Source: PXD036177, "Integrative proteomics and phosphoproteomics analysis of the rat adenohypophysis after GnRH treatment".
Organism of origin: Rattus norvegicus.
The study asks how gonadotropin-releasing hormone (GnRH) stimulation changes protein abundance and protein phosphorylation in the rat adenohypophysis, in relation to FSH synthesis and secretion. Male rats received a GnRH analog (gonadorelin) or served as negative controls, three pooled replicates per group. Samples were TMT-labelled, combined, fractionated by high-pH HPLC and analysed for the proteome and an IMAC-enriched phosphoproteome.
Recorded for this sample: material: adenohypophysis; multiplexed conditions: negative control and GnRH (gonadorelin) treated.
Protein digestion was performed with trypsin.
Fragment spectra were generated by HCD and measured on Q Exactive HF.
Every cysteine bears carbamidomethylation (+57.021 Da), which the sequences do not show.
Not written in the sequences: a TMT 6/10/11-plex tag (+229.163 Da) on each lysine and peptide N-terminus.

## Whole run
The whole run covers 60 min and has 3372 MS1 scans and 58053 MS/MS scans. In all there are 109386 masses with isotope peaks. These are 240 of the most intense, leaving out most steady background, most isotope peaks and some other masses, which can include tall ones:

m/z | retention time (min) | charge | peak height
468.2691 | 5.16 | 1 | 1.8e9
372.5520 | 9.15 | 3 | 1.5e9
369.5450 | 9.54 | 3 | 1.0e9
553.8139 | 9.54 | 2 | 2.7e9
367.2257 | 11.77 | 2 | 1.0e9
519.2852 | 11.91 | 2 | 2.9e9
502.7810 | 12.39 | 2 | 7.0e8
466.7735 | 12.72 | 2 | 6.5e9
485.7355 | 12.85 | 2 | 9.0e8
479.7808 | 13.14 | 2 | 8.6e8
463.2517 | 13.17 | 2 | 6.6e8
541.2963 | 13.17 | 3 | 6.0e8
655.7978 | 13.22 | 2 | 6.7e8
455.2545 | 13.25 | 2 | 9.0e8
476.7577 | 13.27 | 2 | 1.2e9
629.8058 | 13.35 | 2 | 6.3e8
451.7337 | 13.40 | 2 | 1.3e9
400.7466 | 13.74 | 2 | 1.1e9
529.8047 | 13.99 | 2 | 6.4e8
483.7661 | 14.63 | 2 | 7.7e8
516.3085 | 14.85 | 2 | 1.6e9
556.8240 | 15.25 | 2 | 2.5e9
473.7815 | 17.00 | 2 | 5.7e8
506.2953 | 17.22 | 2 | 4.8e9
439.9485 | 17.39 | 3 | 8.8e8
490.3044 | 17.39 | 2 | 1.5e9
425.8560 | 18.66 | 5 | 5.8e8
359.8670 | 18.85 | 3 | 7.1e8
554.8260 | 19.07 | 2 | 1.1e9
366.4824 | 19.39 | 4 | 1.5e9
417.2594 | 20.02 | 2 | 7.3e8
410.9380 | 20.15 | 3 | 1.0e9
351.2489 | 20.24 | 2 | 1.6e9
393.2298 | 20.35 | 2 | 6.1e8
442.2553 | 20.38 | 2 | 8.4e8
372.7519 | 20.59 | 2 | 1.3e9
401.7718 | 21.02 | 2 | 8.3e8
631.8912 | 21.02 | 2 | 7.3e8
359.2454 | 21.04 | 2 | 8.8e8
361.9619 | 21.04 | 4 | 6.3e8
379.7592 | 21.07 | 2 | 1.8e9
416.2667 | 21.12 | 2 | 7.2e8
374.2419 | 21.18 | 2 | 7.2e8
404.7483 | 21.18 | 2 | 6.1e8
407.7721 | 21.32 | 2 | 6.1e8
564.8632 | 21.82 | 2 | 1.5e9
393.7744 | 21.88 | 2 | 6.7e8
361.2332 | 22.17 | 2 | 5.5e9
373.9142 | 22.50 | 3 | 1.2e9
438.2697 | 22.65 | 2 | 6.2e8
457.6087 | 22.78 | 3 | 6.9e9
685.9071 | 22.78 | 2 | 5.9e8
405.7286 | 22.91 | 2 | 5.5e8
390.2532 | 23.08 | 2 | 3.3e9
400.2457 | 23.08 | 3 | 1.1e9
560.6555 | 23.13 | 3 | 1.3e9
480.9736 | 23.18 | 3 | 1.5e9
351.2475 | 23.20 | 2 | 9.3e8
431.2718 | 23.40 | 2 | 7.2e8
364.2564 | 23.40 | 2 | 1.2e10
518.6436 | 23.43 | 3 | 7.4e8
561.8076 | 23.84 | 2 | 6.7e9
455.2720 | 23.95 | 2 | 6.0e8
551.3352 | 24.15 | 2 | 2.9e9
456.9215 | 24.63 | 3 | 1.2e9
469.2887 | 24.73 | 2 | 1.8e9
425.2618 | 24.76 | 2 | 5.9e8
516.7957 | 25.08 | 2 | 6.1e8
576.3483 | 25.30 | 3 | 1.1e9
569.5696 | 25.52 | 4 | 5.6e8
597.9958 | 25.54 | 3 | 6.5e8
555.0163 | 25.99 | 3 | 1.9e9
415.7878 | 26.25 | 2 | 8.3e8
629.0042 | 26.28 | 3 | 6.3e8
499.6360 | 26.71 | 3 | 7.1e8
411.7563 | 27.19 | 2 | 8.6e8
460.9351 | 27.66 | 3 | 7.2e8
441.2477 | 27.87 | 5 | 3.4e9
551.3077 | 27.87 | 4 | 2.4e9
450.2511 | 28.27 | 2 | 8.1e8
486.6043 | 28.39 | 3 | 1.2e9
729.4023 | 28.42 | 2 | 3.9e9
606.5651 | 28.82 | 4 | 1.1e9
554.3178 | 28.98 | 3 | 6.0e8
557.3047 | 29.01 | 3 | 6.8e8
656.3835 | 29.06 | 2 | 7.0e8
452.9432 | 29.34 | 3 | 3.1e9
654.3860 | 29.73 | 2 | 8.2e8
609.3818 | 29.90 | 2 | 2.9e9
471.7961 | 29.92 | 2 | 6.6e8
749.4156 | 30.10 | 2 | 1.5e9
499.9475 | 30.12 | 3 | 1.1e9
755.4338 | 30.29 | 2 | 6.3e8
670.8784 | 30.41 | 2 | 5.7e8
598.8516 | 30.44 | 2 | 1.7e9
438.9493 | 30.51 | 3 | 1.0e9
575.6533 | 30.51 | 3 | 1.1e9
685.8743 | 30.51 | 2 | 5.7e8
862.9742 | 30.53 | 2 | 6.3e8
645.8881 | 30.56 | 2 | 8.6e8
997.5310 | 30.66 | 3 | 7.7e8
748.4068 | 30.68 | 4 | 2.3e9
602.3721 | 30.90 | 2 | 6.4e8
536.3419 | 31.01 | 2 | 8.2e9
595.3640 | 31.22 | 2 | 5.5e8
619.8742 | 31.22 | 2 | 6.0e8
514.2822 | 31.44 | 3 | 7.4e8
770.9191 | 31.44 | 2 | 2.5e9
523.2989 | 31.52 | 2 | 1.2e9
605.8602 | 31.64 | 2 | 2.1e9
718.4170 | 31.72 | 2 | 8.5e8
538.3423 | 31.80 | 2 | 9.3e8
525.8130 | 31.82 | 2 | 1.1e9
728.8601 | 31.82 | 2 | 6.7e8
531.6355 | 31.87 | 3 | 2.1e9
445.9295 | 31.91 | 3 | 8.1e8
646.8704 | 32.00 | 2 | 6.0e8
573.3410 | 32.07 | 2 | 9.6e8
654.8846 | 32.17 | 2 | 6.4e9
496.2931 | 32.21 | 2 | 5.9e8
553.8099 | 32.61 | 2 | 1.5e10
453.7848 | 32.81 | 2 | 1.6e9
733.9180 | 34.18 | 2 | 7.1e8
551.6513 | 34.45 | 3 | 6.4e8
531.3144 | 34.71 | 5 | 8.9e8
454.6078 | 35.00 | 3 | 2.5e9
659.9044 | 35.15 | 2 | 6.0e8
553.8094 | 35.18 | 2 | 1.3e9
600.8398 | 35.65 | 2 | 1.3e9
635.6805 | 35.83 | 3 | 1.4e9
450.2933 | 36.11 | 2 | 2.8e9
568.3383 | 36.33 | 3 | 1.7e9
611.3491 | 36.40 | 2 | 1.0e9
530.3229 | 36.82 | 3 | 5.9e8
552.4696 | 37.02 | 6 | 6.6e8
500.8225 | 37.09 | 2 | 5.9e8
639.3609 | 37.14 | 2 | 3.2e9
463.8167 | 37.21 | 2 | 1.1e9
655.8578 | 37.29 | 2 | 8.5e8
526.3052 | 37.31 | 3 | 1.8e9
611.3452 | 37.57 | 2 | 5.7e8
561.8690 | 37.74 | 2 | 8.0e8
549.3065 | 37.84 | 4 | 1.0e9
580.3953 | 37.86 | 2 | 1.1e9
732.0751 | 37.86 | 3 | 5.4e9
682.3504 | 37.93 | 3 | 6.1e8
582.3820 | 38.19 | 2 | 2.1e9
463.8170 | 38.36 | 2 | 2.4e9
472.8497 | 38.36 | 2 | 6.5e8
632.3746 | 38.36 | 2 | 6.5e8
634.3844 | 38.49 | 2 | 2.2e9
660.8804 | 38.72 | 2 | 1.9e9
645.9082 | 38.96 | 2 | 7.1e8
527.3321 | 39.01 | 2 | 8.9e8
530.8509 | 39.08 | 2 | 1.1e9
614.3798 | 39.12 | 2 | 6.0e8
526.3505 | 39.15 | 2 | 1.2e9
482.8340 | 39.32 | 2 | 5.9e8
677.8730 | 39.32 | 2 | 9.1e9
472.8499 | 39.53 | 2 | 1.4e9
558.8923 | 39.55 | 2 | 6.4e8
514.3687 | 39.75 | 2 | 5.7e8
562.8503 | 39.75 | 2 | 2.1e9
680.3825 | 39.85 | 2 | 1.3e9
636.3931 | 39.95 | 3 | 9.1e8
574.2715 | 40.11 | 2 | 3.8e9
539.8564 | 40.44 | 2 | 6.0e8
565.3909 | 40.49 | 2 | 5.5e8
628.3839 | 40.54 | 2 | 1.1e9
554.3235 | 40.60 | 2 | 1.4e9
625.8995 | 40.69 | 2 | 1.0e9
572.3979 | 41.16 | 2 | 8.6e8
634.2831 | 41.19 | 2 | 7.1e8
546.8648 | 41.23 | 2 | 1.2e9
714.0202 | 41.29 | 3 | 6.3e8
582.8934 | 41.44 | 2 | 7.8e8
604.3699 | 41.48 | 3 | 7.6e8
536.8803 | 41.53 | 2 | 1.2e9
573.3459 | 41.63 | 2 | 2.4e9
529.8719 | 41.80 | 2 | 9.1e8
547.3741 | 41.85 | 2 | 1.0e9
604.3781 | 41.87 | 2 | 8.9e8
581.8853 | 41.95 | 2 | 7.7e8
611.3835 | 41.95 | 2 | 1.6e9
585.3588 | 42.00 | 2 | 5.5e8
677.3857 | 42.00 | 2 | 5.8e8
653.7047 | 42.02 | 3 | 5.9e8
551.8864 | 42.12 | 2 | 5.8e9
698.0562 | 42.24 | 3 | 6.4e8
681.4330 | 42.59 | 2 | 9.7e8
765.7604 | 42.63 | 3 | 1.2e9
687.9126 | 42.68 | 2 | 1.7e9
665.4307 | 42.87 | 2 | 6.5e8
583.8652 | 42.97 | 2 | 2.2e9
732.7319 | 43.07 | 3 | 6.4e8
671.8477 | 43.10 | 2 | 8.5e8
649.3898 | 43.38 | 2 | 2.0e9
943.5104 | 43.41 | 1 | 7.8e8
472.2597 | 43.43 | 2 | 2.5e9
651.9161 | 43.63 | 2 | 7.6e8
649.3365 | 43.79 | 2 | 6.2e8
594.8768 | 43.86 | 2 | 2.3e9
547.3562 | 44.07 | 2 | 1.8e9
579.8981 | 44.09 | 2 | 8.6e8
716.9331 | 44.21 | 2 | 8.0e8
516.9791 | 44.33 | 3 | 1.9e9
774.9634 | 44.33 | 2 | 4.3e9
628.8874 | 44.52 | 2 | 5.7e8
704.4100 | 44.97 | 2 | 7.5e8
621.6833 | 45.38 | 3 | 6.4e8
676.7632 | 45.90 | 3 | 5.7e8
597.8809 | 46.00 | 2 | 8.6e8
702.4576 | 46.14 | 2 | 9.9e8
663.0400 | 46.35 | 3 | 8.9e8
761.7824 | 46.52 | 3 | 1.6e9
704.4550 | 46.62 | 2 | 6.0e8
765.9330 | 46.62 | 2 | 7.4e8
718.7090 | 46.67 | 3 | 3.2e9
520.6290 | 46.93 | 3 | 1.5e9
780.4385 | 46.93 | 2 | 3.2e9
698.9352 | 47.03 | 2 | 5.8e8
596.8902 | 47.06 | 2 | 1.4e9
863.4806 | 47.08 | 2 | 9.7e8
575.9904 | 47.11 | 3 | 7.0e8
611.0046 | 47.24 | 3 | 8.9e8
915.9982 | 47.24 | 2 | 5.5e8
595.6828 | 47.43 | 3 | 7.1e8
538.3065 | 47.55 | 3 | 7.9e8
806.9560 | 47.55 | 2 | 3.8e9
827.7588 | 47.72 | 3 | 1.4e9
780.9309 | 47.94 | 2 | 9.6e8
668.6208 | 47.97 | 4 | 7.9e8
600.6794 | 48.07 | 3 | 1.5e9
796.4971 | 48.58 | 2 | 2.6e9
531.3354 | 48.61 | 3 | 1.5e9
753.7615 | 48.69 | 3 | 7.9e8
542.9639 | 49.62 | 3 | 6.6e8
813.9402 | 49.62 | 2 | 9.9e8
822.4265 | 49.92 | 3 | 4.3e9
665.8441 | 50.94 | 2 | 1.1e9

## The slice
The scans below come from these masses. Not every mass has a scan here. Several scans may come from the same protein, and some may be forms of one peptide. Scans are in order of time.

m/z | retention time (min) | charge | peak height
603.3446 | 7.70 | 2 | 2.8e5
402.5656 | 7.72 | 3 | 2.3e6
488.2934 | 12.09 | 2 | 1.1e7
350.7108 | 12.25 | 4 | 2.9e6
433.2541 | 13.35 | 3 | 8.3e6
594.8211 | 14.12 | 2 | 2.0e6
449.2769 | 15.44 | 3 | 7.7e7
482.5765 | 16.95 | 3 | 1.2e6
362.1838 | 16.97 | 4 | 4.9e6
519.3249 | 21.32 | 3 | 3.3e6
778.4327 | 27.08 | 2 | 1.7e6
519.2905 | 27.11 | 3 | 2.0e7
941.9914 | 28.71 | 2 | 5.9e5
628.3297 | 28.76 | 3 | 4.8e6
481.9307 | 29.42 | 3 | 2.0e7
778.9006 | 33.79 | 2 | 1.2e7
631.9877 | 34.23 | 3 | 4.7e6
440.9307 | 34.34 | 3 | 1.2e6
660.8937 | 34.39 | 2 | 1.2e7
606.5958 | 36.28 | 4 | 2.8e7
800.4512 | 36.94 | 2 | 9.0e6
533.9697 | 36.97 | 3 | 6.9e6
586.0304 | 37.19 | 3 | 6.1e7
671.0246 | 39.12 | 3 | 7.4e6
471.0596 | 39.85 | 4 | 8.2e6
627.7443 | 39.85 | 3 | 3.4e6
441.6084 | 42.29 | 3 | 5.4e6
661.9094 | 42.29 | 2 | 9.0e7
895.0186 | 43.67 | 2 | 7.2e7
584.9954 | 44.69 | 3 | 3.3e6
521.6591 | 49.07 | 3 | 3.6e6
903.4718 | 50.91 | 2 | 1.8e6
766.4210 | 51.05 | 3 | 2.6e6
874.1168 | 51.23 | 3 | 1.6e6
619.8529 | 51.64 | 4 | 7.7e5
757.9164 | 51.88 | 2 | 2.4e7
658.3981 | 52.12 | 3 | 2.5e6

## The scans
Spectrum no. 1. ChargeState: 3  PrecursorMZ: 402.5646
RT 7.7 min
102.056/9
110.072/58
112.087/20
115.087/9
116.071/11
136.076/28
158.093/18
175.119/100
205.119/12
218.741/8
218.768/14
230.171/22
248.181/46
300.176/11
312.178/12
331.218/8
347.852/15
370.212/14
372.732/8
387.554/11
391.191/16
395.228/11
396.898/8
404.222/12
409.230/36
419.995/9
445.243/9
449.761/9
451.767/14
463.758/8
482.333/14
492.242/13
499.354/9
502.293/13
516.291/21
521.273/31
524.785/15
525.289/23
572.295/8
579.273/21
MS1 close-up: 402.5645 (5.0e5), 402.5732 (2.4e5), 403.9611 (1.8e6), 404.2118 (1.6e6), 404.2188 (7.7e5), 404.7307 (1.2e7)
Fragment assignments: 175.119: y1+; 391.191: y3+; 492.242: y4+; 579.273: y5+; 499.354: b2+; 451.767: b6++; 516.291: b7++; 158.093: y1-NH3+; 482.333: b2-NH3+; 102.056: immonium E; 112.087: immonium R-NH3; 230.171: tag ion
Top candidate: RLQSTSER
Confidence: 99%
Protein: ATP-dependent zinc metalloprotease YME1L1 (Yme1l1, Q925S8)

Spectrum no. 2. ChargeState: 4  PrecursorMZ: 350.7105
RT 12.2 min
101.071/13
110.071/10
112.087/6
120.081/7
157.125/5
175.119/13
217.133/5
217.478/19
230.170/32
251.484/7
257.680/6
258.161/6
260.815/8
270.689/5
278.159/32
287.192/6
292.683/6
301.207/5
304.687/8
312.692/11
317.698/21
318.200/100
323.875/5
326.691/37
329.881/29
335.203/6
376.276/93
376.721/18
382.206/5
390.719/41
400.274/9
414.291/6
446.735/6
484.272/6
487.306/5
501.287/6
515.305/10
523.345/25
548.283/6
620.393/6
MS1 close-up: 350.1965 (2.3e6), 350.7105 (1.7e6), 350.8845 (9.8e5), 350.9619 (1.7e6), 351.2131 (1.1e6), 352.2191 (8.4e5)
Fragment assignments: 376.276: y1+; 523.345: y2+; 620.393: y3+; 258.161: b2++; 326.691: b3++; 390.719: b4++; 260.815: b4+++; 382.206: b4-NH3++; 101.071: immonium Q; 110.071: immonium H; 112.087: immonium R-NH3; 120.081: immonium F; 230.170: tag ion
Top candidate: REHQPFK
Confidence: 98%
Protein: RNA ligase 1 (Q6AXM9)

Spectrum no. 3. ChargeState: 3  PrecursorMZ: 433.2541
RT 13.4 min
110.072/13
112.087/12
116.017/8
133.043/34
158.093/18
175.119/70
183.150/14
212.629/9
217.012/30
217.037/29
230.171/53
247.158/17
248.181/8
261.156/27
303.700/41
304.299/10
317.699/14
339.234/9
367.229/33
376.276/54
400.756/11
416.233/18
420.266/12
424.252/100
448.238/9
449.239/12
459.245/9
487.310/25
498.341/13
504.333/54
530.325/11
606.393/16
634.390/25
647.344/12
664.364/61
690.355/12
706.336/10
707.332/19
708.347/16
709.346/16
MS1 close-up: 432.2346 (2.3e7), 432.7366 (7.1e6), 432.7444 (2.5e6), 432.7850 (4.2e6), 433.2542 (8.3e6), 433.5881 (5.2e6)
Fragment assignments: 376.276: y1+; 504.333: y2+; 664.364: y3+; 367.229: b1+; 424.252: b2+; 212.629: b2++; 261.156: b3++; 634.390: b4+; 317.699: b4++; 487.310: y2-NH3+; 647.344: y3-NH3+; 339.234: a1+; 606.393: a4+; 110.072: immonium H; 133.043: immonium C(cam); 230.171: tag ion
Top candidate: HGPICQK
Confidence: 99%
Protein: Zinc finger C2HC domain-containing protein 1A (Zc2hc1a, A0A8I6AU51)

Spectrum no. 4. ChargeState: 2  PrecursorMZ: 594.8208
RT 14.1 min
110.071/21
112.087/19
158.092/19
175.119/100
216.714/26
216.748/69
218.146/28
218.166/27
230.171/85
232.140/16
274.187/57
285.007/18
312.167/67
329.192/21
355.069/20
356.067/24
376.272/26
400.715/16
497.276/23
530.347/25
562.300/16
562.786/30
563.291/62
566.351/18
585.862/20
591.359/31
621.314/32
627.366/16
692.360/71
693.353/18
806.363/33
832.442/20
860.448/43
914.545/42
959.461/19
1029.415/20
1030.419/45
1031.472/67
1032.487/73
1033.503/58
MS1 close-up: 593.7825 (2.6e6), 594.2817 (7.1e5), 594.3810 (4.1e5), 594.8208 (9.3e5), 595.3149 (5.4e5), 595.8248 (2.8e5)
Fragment assignments: 175.119: y1+; 232.140: y2+; 329.192: y3+; 497.276: y5+; 621.314: b4+; 692.360: b5+; 860.448: b7+; 158.092: y1-NH3+; 312.167: y3-NH3+; 112.087: immonium R-NH3; 230.171: tag ion
Top candidate: GGNYAPAPGR
Confidence: 99%
Protein: A2b (RT1-A2b, Q9QYP7)

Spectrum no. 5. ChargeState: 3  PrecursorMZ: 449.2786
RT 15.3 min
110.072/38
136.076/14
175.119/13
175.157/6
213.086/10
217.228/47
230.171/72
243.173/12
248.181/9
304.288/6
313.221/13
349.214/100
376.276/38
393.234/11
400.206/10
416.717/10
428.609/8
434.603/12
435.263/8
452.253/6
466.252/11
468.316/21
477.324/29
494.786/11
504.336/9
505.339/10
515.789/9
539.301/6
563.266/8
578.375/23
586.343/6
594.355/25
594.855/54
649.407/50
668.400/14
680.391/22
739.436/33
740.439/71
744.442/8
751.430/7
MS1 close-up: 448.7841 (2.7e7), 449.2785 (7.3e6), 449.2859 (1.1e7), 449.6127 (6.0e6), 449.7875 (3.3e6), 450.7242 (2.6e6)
Fragment assignments: 376.276: y1+; 477.324: y2+; 578.375: y3+; 649.407: y4+; 243.173: b2++; 349.214: b4++; 468.316: b2-NH3+; 680.391: b4-NH3+; 751.430: b5-NH3+; 230.171: tag ion
Top candidate: VRPDATTK
Confidence: 99%
Protein: Nucleolar transcription factor 1 (Ubtf, P25977)

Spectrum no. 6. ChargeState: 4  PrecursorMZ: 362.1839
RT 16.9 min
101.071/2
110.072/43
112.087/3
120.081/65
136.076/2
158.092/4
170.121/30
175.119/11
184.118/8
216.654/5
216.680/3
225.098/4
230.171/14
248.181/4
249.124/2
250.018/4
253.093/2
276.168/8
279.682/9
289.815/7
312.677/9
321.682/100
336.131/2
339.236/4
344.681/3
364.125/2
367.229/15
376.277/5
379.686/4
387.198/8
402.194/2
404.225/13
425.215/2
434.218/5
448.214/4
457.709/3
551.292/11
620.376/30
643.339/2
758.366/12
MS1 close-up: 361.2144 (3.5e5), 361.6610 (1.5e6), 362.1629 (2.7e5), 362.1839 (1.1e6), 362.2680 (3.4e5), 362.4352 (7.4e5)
Fragment assignments: 175.119: y1+; 276.168: y2+; 404.225: y3+; 551.292: y4+; 344.681: y5++; 402.194: y6++; 367.229: b1+; 184.118: b1++; 643.339: b3+; 758.366: b4+; 379.686: b4++; 448.214: b5++; 158.092: y1-NH3+; 387.198: y3-NH3+; 457.709: y7-H2O++; 339.236: a1+; 225.098: internal-N[+0.9840]H-CO; 253.093: internal-N[+0.9840]H; 101.071: immonium Q; 110.072: immonium H; 112.087: immonium R-NH3; 120.081: immonium F; 230.171: tag ion
Top candidate: HFEN[+0.9840]HFQTR
Confidence: 99%
Protein: DnaJ homolog subfamily B member 9 (Dnajb9, P97554)

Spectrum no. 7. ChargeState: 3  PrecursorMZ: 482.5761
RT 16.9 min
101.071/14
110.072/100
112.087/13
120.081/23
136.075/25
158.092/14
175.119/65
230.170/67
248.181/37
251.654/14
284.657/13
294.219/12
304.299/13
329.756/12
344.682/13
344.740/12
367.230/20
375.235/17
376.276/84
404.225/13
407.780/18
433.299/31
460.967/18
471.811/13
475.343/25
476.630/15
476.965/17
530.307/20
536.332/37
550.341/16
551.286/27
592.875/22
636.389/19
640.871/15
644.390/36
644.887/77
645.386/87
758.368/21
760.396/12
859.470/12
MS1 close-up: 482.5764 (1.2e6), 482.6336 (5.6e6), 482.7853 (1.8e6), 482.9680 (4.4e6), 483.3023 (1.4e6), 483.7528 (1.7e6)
The same neutral mass as scan 6, at another charge and at about the same time. Recurring here: that scan's b1+, b4+, y1+, y3+ and y5++.
Fragment assignments: 175.119: y1+; 404.225: y3+; 344.682: y5++; 367.230: b1+; 758.368: b4+; 158.092: y1-NH3+; 101.071: immonium Q; 110.072: immonium H; 112.087: immonium R-NH3; 120.081: immonium F; 230.170: tag ion
Top candidate: HFEN[+0.9840]HFQTR
Confidence: 95%
Protein: DnaJ homolog subfamily B member 9 (Dnajb9, P97554)

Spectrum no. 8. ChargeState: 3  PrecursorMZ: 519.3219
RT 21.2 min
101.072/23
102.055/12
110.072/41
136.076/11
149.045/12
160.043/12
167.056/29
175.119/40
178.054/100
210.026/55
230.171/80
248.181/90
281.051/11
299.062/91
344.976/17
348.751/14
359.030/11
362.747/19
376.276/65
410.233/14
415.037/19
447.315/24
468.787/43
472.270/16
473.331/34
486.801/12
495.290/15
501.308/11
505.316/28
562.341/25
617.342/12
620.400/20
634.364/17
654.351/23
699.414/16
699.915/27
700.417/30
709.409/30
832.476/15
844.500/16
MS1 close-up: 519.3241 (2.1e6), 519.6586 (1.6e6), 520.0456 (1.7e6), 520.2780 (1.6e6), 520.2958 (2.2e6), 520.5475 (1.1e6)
Fragment assignments: 376.276: y1+; 473.331: y2+; 620.400: y3+; 832.476: y5+; 362.747: b2++; 468.787: b4++; 110.072: immonium H; 230.171: tag ion
Top candidate: KHPDFPK
Confidence: 90%
Protein: Nucleolar transcription factor 1 (Ubtf, P25977)

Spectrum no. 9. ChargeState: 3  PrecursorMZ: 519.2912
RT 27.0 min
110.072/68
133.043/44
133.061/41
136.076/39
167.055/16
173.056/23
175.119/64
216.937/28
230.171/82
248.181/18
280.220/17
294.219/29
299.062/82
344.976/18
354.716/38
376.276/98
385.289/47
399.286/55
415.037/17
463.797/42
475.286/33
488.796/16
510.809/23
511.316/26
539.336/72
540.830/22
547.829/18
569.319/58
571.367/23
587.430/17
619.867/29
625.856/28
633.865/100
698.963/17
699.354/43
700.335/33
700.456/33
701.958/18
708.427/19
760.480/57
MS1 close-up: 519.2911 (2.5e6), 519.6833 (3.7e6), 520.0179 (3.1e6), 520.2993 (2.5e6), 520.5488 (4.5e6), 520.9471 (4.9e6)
Fragment assignments: 175.119: y1+; 587.430: b1+; 294.219: b1++; 569.319: b5++; 625.856: b6++; 136.076: immonium Y; 230.171: tag ion
Top candidate: KEYEEIMR
Confidence: 99%
Protein: Nucleolar transcription factor 1 (Ubtf, P25977)

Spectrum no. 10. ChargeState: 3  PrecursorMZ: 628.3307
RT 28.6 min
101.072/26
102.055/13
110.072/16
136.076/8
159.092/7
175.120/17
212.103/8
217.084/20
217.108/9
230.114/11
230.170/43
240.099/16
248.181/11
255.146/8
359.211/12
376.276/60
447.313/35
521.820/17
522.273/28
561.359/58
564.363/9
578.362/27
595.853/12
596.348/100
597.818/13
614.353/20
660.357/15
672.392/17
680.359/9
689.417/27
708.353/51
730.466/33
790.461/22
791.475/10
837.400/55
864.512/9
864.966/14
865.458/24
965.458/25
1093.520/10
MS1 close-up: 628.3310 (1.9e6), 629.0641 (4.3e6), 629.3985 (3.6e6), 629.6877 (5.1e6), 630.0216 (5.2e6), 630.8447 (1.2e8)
Fragment assignments: 376.276: y1+; 447.313: y2+; 561.359: y3+; 689.417: y4+; 790.461: y5+; 359.211: b1+; 522.273: b2+; 708.353: b3+; 837.400: b4+; 965.458: b5+; 1093.520: b6+; 672.392: y4-NH3+; 680.359: a3+; 212.103: internal-QT-H2O; 230.114: internal-QT; 101.072: immonium Q; 102.055: immonium E; 136.076: immonium Y; 159.092: immonium W; 230.170: tag ion
Top candidate: EYWEQQTQNAK
Confidence: 99%
Protein: A2b (RT1-A2b, Q9QYP7)

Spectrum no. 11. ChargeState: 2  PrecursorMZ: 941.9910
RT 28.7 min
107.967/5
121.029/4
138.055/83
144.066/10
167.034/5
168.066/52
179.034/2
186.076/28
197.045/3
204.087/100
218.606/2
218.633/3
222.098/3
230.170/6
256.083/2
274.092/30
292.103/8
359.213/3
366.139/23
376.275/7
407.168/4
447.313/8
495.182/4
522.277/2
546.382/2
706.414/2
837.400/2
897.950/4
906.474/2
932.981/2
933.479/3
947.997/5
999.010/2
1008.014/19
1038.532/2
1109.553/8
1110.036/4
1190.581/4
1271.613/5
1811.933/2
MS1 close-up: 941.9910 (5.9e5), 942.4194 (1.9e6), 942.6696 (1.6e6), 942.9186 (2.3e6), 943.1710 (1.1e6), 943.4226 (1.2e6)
The same neutral mass as scan 10, at another charge and at about the same time. Recurring here: that scan's b1+, b2+, b4+, y1+ and y2+.
Fragment assignments: 376.275: y1+; 447.313: y2+; 359.213: b1+; 522.277: b2+; 837.400: b4+; 932.981: p-H2O++; 933.479: p-NH3++; 230.170: tag ion
Top candidate: EYWEQQTQNAK
Confidence: 90%
Protein: A2b (RT1-A2b, Q9QYP7)

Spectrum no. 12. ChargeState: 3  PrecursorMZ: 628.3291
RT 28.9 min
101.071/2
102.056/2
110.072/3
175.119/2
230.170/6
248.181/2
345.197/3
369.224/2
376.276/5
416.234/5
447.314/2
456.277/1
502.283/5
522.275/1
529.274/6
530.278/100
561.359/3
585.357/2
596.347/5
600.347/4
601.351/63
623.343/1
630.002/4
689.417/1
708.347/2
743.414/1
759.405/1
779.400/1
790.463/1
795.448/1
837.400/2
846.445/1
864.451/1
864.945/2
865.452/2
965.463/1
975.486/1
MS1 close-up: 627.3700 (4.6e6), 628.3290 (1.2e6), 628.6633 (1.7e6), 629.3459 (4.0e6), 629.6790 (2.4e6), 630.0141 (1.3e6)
The same neutral mass as scan 11, at another charge and at about the same time. Shared peaks include that scan's b2+, b4+, y1+ and y2+.
Fragment assignments: 376.276: y1+; 447.314: y2+; 561.359: y3+; 689.417: y4+; 790.463: y5+; 522.275: b2+; 837.400: b4+; 965.463: b5+; 101.071: immonium Q; 102.056: immonium E; 230.170: tag ion
Top candidate: EYWEQQTQNAK
Confidence: 90%
Protein: A2b (RT1-A2b, Q9QYP7)

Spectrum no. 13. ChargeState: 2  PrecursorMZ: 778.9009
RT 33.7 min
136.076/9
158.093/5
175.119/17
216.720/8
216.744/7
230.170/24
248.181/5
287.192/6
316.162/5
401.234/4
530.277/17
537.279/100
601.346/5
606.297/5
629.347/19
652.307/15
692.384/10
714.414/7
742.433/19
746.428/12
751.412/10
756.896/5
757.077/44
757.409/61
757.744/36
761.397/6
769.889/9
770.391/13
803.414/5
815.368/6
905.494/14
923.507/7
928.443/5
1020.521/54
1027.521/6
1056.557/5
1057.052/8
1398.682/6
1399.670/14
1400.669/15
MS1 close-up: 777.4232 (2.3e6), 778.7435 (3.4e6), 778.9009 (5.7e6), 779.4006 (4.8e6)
Fragment assignments: 175.119: y1+; 537.279: y5+; 652.307: y6+; 815.368: y7+; 1027.521: y9+; 287.192: b1+; 401.234: b2+; 530.277: b3+; 629.347: b4+; 742.433: b5+; 905.494: b6+; 1020.521: b7+; 158.093: y1-NH3+; 316.162: y3-NH3+; 769.889: p-H2O++; 770.391: p-NH3++; 136.076: immonium Y; 230.170: tag ion
Top candidate: GNEVLYN[+0.9840]GFTGR
Confidence: 99%
Protein: DNA-directed RNA polymerase subunit beta (Polr2b, A6JCV0)

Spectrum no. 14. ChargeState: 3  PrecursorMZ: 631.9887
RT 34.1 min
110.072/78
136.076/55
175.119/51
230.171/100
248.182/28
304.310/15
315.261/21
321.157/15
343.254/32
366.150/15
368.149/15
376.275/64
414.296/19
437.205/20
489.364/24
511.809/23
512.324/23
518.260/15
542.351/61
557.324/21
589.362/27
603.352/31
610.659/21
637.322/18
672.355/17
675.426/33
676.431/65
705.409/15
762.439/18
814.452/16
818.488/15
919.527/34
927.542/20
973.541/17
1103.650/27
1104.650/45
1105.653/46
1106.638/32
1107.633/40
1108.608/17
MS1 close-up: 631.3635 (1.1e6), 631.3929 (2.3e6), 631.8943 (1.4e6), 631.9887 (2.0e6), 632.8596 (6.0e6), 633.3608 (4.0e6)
Fragment assignments: 175.119: y1+; 437.205: y6++; 414.296: b2+; 542.351: b3+; 705.409: b4+; 762.439: b5+; 637.322: b10++; 610.659: p-CH4SO+++; 110.072: immonium H; 136.076: immonium Y; 230.171: tag ion
Top candidate: AIQYGTSAHDWM[+15.9949]LR
Confidence: 98%
Protein: Branched-chain-amino-acid aminotransferase, mitochondrial (Bcat2, O35854)

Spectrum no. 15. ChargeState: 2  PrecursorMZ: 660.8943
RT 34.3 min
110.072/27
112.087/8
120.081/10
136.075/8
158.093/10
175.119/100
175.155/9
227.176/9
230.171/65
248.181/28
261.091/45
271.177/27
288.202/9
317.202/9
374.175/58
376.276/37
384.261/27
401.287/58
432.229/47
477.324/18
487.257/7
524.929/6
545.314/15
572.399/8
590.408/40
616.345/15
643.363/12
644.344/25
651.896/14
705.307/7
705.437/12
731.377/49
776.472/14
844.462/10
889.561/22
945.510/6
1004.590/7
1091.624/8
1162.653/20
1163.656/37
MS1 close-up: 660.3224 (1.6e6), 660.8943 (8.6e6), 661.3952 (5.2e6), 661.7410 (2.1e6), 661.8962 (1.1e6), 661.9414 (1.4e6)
Fragment assignments: 376.276: y1+; 477.324: y2+; 590.408: y3+; 705.437: y4+; 776.472: y5+; 889.561: y6+; 1004.590: y7+; 317.202: b1+; 432.229: b2+; 545.314: b3+; 616.345: b4+; 731.377: b5+; 844.462: b6+; 945.510: b7+; 572.399: y3-H2O+; 230.171: tag ion
Top candidate: SDLADITK
Confidence: 99%
Protein: N-acetyltransferase 8 (GCN5-related) family member 4 (Nat8f4, M0RDW3)

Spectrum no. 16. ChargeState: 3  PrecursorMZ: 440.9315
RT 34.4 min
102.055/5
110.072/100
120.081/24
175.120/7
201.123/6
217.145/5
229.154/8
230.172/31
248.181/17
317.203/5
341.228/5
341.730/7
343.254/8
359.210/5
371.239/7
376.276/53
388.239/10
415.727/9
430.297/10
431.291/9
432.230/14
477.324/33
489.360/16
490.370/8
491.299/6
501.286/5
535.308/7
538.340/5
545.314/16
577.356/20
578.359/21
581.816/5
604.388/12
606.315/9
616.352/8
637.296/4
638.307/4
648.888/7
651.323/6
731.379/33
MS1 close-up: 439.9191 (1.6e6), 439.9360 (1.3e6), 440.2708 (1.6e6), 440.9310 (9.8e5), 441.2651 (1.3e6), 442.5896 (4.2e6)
The same neutral mass as scan 15, in a different charge state and at about the same time. The peaks in common include scan 15's b1+, b2+, b3+, b4+, b5+, y1+ and y2+.
Fragment assignments: 376.276: y1+; 477.324: y2+; 317.203: b1+; 432.230: b2+; 545.314: b3+; 616.352: b4+; 731.379: b5+; 230.172: tag ion
Top candidate: SDLADITK
Confidence: 99%
Protein: N-acetyltransferase 8 (GCN5-related) family member 4 (Nat8f4, M0RDW3)

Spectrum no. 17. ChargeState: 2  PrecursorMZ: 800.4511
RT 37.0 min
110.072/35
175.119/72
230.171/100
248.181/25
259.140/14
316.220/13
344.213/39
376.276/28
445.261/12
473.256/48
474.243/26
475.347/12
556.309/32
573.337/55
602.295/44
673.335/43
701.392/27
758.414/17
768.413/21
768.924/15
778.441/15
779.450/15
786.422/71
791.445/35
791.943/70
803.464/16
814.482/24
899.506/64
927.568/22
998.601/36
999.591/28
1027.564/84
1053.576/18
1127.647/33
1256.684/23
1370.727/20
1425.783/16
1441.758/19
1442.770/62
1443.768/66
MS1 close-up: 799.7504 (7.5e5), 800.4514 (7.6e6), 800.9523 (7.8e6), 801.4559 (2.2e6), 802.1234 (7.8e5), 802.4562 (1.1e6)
Fragment assignments: 175.119: y1+; 573.337: y5+; 701.392: y6+; 814.482: y7+; 927.568: y8+; 998.601: y9+; 1127.647: y10+; 1256.684: y11+; 344.213: b1+; 473.256: b2+; 602.295: b3+; 673.335: b4+; 786.422: b5+; 899.506: b6+; 1027.564: b7+; 1425.783: b11+; 259.140: y2-NH3+; 556.309: y5-NH3+; 768.413: b5-H2O+; 316.220: a1+; 445.261: a2+; 791.445: p-H2O++; 791.943: p-NH3++; 230.171: tag ion
Top candidate: NEEALLQPSLTR
Confidence: 99%
Protein: Syntaxin-17 (Stx17, Q9Z158)

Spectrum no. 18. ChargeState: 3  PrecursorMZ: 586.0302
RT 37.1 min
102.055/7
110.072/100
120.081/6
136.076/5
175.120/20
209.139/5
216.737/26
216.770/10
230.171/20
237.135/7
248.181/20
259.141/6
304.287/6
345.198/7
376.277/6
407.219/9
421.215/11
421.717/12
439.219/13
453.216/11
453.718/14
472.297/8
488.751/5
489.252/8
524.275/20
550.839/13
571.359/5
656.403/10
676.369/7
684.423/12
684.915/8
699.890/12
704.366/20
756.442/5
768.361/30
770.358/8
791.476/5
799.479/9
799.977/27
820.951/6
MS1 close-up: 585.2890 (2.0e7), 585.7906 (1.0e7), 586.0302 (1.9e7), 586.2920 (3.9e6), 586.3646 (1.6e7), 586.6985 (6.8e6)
Fragment assignments: 175.120: y1+; 656.403: y6+; 345.198: b1+; 550.839: b6++; 684.423: b9++; 791.476: b11++; 259.141: y2-NH3+; 102.055: immonium E; 230.171: tag ion
Top candidate: DLEGVKPAVLTR
Confidence: 90%
Protein: Band 3 anion transport protein (Slc4a1, P23562)

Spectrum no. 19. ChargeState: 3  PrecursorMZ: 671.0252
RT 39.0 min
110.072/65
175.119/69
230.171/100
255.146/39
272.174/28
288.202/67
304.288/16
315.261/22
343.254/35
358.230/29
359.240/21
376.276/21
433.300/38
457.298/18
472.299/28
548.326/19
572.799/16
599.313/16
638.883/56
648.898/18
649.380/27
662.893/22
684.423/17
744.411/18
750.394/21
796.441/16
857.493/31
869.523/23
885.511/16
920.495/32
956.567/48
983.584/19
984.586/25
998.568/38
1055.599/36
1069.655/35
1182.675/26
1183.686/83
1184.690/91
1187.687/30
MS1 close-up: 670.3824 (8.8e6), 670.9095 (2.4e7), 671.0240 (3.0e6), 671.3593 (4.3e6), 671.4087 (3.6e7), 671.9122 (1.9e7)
Fragment assignments: 376.276: y1+; 433.300: y2+; 548.326: y3+; 649.380: y4+; 796.441: y5+; 750.394: b4+; 920.495: b6+; 572.799: b8++; 599.313: b9-H2O++; 110.072: immonium H; 230.171: tag ion
Top candidate: EYDIIGHSAFTN[+0.9840]GK
Confidence: 99%
Protein: DnaJ homolog subfamily B member 9 (Dnajb9, P97554)

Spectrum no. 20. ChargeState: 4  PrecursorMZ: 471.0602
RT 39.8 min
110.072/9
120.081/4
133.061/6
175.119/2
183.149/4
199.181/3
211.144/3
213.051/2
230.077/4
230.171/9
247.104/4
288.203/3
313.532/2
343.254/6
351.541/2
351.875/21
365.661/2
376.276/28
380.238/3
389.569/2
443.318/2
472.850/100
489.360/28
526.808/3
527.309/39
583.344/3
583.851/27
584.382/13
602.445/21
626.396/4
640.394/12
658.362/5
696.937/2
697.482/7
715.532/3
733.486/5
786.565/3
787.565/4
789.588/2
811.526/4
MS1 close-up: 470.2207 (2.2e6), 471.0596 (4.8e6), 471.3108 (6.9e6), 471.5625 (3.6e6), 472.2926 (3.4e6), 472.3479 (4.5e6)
Fragment assignments: 376.276: y1+; 489.360: y2+; 602.445: y3+; 715.532: y4+; 313.532: b4+++; 527.309: b5++; 351.875: b5+++; 583.851: b6++; 389.569: b6+++; 640.394: b7++; 696.937: b8++; 110.072: immonium H; 230.171: tag ion
Top candidate: VHKDDLILLK
Confidence: 99%
Protein: Syntaxin-17 (Stx17, Q9Z158)

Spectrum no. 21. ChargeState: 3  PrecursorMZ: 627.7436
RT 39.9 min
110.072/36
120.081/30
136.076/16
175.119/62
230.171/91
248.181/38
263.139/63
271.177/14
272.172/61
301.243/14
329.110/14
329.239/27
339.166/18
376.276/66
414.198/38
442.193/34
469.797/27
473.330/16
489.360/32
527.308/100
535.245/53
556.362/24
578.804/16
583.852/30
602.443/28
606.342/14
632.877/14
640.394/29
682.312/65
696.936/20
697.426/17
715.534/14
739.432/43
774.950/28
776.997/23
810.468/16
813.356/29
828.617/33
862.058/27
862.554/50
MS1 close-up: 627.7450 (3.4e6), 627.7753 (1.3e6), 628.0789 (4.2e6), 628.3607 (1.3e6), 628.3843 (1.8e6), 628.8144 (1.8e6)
Same neutral mass as scan 20, in a different charge state and at about the same time. Recurring here: that scan's b5++, b6++, b7++, b8++, y1+, y2+, y3+ and y4+.
Fragment assignments: 376.276: y1+; 489.360: y2+; 602.443: y3+; 715.534: y4+; 828.617: y5+; 776.997: y9++; 329.239: b1+; 469.797: b4++; 527.308: b5++; 583.852: b6++; 640.394: b7++; 696.936: b8++; 301.243: a1+; 110.072: immonium H; 230.171: tag ion
Top candidate: VHKDDLILLK
Confidence: 99%
Protein: Syntaxin-17 (Stx17, Q9Z158)

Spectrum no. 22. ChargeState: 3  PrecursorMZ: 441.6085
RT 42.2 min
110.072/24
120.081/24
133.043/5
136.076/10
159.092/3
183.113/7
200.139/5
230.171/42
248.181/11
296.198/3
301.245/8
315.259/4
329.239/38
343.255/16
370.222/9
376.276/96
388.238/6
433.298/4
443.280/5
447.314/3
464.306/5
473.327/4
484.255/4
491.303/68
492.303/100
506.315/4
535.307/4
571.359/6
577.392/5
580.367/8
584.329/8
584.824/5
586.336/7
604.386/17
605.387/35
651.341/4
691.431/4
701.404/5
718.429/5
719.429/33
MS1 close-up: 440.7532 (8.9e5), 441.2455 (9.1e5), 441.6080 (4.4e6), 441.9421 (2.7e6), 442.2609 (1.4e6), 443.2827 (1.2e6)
Fragment assignments: 376.276: y1+; 491.303: y2+; 604.386: y3+; 718.429: y4+; 329.239: b1+; 492.303: b2+; 605.387: b3+; 719.429: b4+; 701.404: y4-NH3+; 301.245: a1+; 464.306: a2+; 577.392: a3+; 691.431: a4+; 136.076: immonium Y; 230.171: tag ion
Top candidate: VYINLDK
Confidence: 99%
Protein: NADH dehydrogenase [ubiquinone] iron-sulfur protein 6, mitochondrial (Ndufs6, D3ZCZ9)

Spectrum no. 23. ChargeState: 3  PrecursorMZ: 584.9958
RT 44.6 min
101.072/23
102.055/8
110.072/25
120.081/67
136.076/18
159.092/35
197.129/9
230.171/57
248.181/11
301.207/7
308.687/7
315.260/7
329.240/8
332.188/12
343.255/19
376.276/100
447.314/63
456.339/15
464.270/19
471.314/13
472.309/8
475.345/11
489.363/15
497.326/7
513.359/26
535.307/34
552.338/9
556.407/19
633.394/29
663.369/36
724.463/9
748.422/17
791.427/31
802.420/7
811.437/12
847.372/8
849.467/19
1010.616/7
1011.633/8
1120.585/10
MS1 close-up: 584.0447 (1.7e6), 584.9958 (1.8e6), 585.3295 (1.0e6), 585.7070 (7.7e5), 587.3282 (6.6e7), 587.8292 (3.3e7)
Fragment assignments: 376.276: y1+; 447.314: y2+; 633.394: y3+; 748.422: y4+; 849.467: y5+; 301.207: b1+; 464.270: b2+; 535.307: b3+; 663.369: b4+; 791.427: b5+; 1120.585: b8+; 308.687: y3-NH3++; 101.072: immonium Q; 136.076: immonium Y; 159.092: immonium W; 230.171: tag ion
Top candidate: AYAQQLTDWAK
Confidence: 99%
Protein: Protein kinase C and casein kinase substrate in neurons protein 1 (Pacsin1, Q9Z0W5)

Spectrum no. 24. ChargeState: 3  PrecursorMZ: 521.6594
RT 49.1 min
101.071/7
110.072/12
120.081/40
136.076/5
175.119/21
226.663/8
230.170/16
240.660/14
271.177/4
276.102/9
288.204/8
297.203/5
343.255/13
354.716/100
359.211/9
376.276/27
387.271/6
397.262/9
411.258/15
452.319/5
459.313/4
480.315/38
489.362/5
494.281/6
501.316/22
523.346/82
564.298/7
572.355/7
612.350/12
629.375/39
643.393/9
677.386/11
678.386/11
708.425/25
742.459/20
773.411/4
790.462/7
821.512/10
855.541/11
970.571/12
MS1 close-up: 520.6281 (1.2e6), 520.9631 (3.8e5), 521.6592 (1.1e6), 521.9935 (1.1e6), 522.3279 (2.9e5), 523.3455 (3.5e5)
Fragment assignments: 175.119: y1+; 288.204: y2+; 387.271: y3+; 501.316: y4+; 629.375: y5+; 742.459: y6+; 855.541: y7+; 970.571: y8+; 343.255: b1+; 480.315: b2+; 240.660: b2++; 297.203: b3++; 708.425: b4+; 354.716: b4++; 821.512: b5+; 411.258: b5++; 271.177: y2-NH3+; 612.350: y5-NH3+; 452.319: a2+; 101.071: immonium Q; 110.072: immonium H; 230.170: tag ion
Top candidate: LHLDLLQNVLR
Confidence: 99%
Protein: Multidrug resistance-associated protein 1 (Abcc1, Q8CG09)

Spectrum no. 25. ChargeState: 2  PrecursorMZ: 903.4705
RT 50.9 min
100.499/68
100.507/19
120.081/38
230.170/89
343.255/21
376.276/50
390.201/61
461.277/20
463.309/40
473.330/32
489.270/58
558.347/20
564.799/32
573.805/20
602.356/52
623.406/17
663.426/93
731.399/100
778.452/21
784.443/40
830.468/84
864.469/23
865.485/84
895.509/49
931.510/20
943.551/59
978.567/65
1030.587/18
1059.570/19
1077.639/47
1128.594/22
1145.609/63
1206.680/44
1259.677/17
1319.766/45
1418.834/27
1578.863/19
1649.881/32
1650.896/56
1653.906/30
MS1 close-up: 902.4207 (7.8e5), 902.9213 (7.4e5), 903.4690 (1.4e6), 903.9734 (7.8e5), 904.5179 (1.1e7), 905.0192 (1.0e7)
Fragment assignments: 864.469: y7+; 343.255: b1+; 120.081: immonium F; 230.170: tag ion
Top candidate: LFSSYDVENIFSR
Confidence: 60%
Protein: Son of sevenless homolog 1 (Drosophila) (Sos1, A6H9Q3), if the peptide is right

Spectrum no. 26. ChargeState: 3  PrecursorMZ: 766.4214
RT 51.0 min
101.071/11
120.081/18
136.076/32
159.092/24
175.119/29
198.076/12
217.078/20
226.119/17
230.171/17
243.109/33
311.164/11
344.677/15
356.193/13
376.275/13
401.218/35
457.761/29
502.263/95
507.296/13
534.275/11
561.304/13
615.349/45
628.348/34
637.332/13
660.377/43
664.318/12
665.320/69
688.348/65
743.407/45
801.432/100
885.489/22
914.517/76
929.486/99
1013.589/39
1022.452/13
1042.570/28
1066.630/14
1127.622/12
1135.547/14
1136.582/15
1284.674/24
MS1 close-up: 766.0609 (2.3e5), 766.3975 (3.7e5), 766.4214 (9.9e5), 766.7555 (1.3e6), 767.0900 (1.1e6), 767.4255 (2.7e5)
Fragment assignments: 175.119: y1+; 502.263: y4+; 615.349: y5+; 743.407: y6+; 929.486: y7+; 1042.570: y8+; 1284.674: y10+; 688.348: b4+; 801.432: b5+; 914.517: b6+; 1013.589: b7+; 1127.622: b8+; 243.109: internal-NQ; 356.193: internal-NQL; 101.071: immonium Q; 159.092: immonium W; 230.171: tag ion
Top candidate: DNTQLLVNQLWQLPTER
Confidence: 99%
Protein: Ribosome biogenesis regulatory protein homolog (Rrs1, A1A5P2)

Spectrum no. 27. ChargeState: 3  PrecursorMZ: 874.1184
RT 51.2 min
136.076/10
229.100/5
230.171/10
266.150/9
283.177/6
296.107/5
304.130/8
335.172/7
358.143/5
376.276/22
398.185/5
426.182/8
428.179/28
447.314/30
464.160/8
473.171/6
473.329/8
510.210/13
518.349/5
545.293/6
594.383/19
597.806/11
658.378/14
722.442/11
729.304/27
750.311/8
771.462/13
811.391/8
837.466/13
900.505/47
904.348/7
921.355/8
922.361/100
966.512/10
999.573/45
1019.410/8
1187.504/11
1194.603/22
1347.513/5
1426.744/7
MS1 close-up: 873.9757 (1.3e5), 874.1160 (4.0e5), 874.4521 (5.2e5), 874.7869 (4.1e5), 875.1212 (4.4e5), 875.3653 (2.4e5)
Fragment assignments: 376.276: y1+; 447.314: y2+; 594.383: y3+; 722.442: y4+; 837.466: y5+; 966.512: y6+; 1194.603: y8+; 597.806: y8++; 811.391: y13++; 545.293: b2+; 658.378: b3+; 771.462: b4+; 900.505: b5+; 999.573: b6+; 1426.744: b11+; 229.100: internal-PM; 358.143: internal-PME; 428.179: internal-PGSAD; 473.171: internal-DPME; 230.171: tag ion
Top candidate: EWLIEVPGSADPMEDQFAK
Confidence: 99%
Protein: Ribosome biogenesis regulatory protein homolog (Rrs1, A1A5P2)

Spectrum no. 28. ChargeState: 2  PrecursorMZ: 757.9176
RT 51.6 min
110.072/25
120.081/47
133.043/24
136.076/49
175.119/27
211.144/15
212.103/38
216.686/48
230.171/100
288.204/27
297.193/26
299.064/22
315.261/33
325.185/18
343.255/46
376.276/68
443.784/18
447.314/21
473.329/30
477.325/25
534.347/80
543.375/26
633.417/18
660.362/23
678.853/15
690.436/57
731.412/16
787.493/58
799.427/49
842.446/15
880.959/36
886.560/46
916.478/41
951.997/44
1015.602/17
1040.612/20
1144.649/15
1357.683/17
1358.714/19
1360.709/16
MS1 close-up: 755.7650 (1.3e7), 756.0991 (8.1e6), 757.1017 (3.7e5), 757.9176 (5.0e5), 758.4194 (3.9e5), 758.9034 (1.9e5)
Fragment assignments: 175.119: y1+; 288.204: y2+; 120.081: immonium F; 136.076: immonium Y; 230.171: tag ion
Top candidate: FLMSYLNEIR
Confidence: 60%
Protein: Transforming growth factor, beta receptor associated protein 1 (Tgfbrap1, A0A0G2JV19), if the peptide is right

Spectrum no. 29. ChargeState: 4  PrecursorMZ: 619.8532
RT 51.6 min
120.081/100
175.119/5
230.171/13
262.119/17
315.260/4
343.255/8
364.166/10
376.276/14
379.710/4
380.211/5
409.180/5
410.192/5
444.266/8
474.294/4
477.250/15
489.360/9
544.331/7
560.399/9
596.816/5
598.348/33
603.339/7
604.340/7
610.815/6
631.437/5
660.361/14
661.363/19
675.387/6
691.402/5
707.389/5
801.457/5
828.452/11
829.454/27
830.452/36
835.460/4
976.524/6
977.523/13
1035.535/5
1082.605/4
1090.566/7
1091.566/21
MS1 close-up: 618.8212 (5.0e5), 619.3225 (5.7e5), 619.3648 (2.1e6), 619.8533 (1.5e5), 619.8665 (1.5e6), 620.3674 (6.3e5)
Fragment assignments: 376.276: y1+; 489.360: y2+; 560.399: y3+; 631.437: y4+; 544.331: b4+; 691.402: b5+; 835.460: b7+; 1035.535: b9+; 120.081: immonium F; 230.171: tag ion
Top candidate: GTVGFSGAELENLVNQAALK
Confidence: 90%
Protein: ATP-dependent zinc metalloprotease YME1L1 (Yme1l1, Q925S8)

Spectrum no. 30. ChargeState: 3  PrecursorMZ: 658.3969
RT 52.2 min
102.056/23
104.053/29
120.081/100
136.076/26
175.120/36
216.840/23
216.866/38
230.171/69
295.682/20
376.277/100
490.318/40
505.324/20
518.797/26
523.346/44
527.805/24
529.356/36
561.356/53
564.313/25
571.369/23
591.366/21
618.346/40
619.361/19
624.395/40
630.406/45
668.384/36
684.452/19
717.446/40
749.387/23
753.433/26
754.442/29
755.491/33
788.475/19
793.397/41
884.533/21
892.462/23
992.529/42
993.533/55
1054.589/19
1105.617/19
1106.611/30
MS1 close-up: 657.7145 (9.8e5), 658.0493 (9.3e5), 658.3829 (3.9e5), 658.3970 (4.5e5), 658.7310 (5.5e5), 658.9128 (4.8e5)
Fragment assignments: 376.277: y1+; 490.318: y2+; 561.356: y3+; 717.446: y5+; 788.475: y6+; 571.369: b3+; 684.452: b4+; 755.491: b5+; 884.533: b6+; 1054.589: b8-H2O+; 102.056: immonium E; 230.171: tag ion
Top candidate: LLDLAETSLAGVANK
Confidence: 99%
Protein: Band 3 anion transport protein (Slc4a1, P23562)

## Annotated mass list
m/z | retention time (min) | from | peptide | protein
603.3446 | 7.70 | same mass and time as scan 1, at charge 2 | RLQSTSER | Yme1l1
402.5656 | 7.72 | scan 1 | RLQSTSER | Yme1l1
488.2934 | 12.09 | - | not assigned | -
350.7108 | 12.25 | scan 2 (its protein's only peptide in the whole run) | REHQPFK | RNA ligase 1 (Q6AXM9) (rests on one peptide)
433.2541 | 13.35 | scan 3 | HGPICQK | Zc2hc1a
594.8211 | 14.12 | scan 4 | GGNYAPAPGR | RT1-A2b
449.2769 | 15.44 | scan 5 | VRPDATTK | Ubtf
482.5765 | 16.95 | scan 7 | HFEN[+0.9840]HFQTR | Dnajb9
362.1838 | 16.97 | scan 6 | HFEN[+0.9840]HFQTR | Dnajb9
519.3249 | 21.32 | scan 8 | KHPDFPK | Ubtf
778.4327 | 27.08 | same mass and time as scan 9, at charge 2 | KEYEEIMR | Ubtf
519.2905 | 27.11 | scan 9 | KEYEEIMR | Ubtf
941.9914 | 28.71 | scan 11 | EYWEQQTQNAK | RT1-A2b
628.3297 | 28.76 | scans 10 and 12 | EYWEQQTQNAK | RT1-A2b
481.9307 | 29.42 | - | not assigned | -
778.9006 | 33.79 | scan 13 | GNEVLYN[+0.9840]GFTGR | Polr2b
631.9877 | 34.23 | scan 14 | AIQYGTSAHDWM[+15.9949]LR | Bcat2
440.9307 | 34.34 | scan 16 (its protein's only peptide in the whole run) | SDLADITK | Nat8f4 (rests on one peptide)
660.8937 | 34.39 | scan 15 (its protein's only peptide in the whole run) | SDLADITK | Nat8f4 (rests on one peptide)
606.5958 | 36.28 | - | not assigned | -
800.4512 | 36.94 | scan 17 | NEEALLQPSLTR | Stx17
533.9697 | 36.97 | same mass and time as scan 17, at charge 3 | NEEALLQPSLTR | Stx17
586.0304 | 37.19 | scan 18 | DLEGVKPAVLTR | Slc4a1
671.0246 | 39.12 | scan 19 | EYDIIGHSAFTN[+0.9840]GK | Dnajb9
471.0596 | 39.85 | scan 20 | VHKDDLILLK | Stx17
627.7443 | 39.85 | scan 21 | VHKDDLILLK | Stx17
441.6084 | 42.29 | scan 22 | VYINLDK | Ndufs6
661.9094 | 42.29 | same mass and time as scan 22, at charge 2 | VYINLDK | Ndufs6
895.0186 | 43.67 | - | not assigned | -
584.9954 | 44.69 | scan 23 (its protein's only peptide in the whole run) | AYAQQLTDWAK | Pacsin1 (rests on one peptide)
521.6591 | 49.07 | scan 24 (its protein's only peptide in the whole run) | LHLDLLQNVLR | Abcc1 (rests on one peptide)
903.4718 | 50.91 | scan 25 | LFSSYDVENIFSR (uncertain) | Sos1, if the peptide is right
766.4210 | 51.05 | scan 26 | DNTQLLVNQLWQLPTER | Rrs1
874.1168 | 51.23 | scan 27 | EWLIEVPGSADPMEDQFAK | Rrs1
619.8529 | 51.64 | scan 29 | GTVGFSGAELENLVNQAALK | Yme1l1
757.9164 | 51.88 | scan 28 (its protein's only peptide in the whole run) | FLMSYLNEIR (uncertain) | Tgfbrap1, if the peptide is right (rests on one peptide)
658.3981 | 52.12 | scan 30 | LLDLAETSLAGVANK | Slc4a1

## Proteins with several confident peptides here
- Scans 1 and 29: 2 peptides of ATP-dependent zinc metalloprotease YME1L1 (Yme1l1, Q925S8). These scans cover residues 159-166 and 479-498 of its 715 residues.
- Scans 4, 10, 11 and 12: 2 peptides of A2b (RT1-A2b, Q9QYP7). These scans cover residues 58-68 and 321-330 of its 345 residues.
- Scans 5, 8 and 9: 3 peptides of Nucleolar transcription factor 1 (Ubtf, P25977). These scans cover residues 107-113, 217-224 and 254-261 of its 764 residues.
- Scans 6, 7 and 19: 2 peptides of DnaJ homolog subfamily B member 9 (Dnajb9, P97554). These scans cover residues 85-98 and 136-144 of its 222 residues.
- Scans 17, 20 and 21: 2 peptides of Syntaxin-17 (Stx17, Q9Z158). These scans cover residues 79-88 and 122-133 of its 301 residues.
- Scans 18 and 30: 2 peptides of Band 3 anion transport protein (Slc4a1, P23562). These scans cover residues 134-148 and 183-194 of its 927 residues.
- Scans 26 and 27: 2 peptides of Ribosome biogenesis regulatory protein homolog (Rrs1, A1A5P2). These scans cover residues 67-83 and 155-173 of its 365 residues.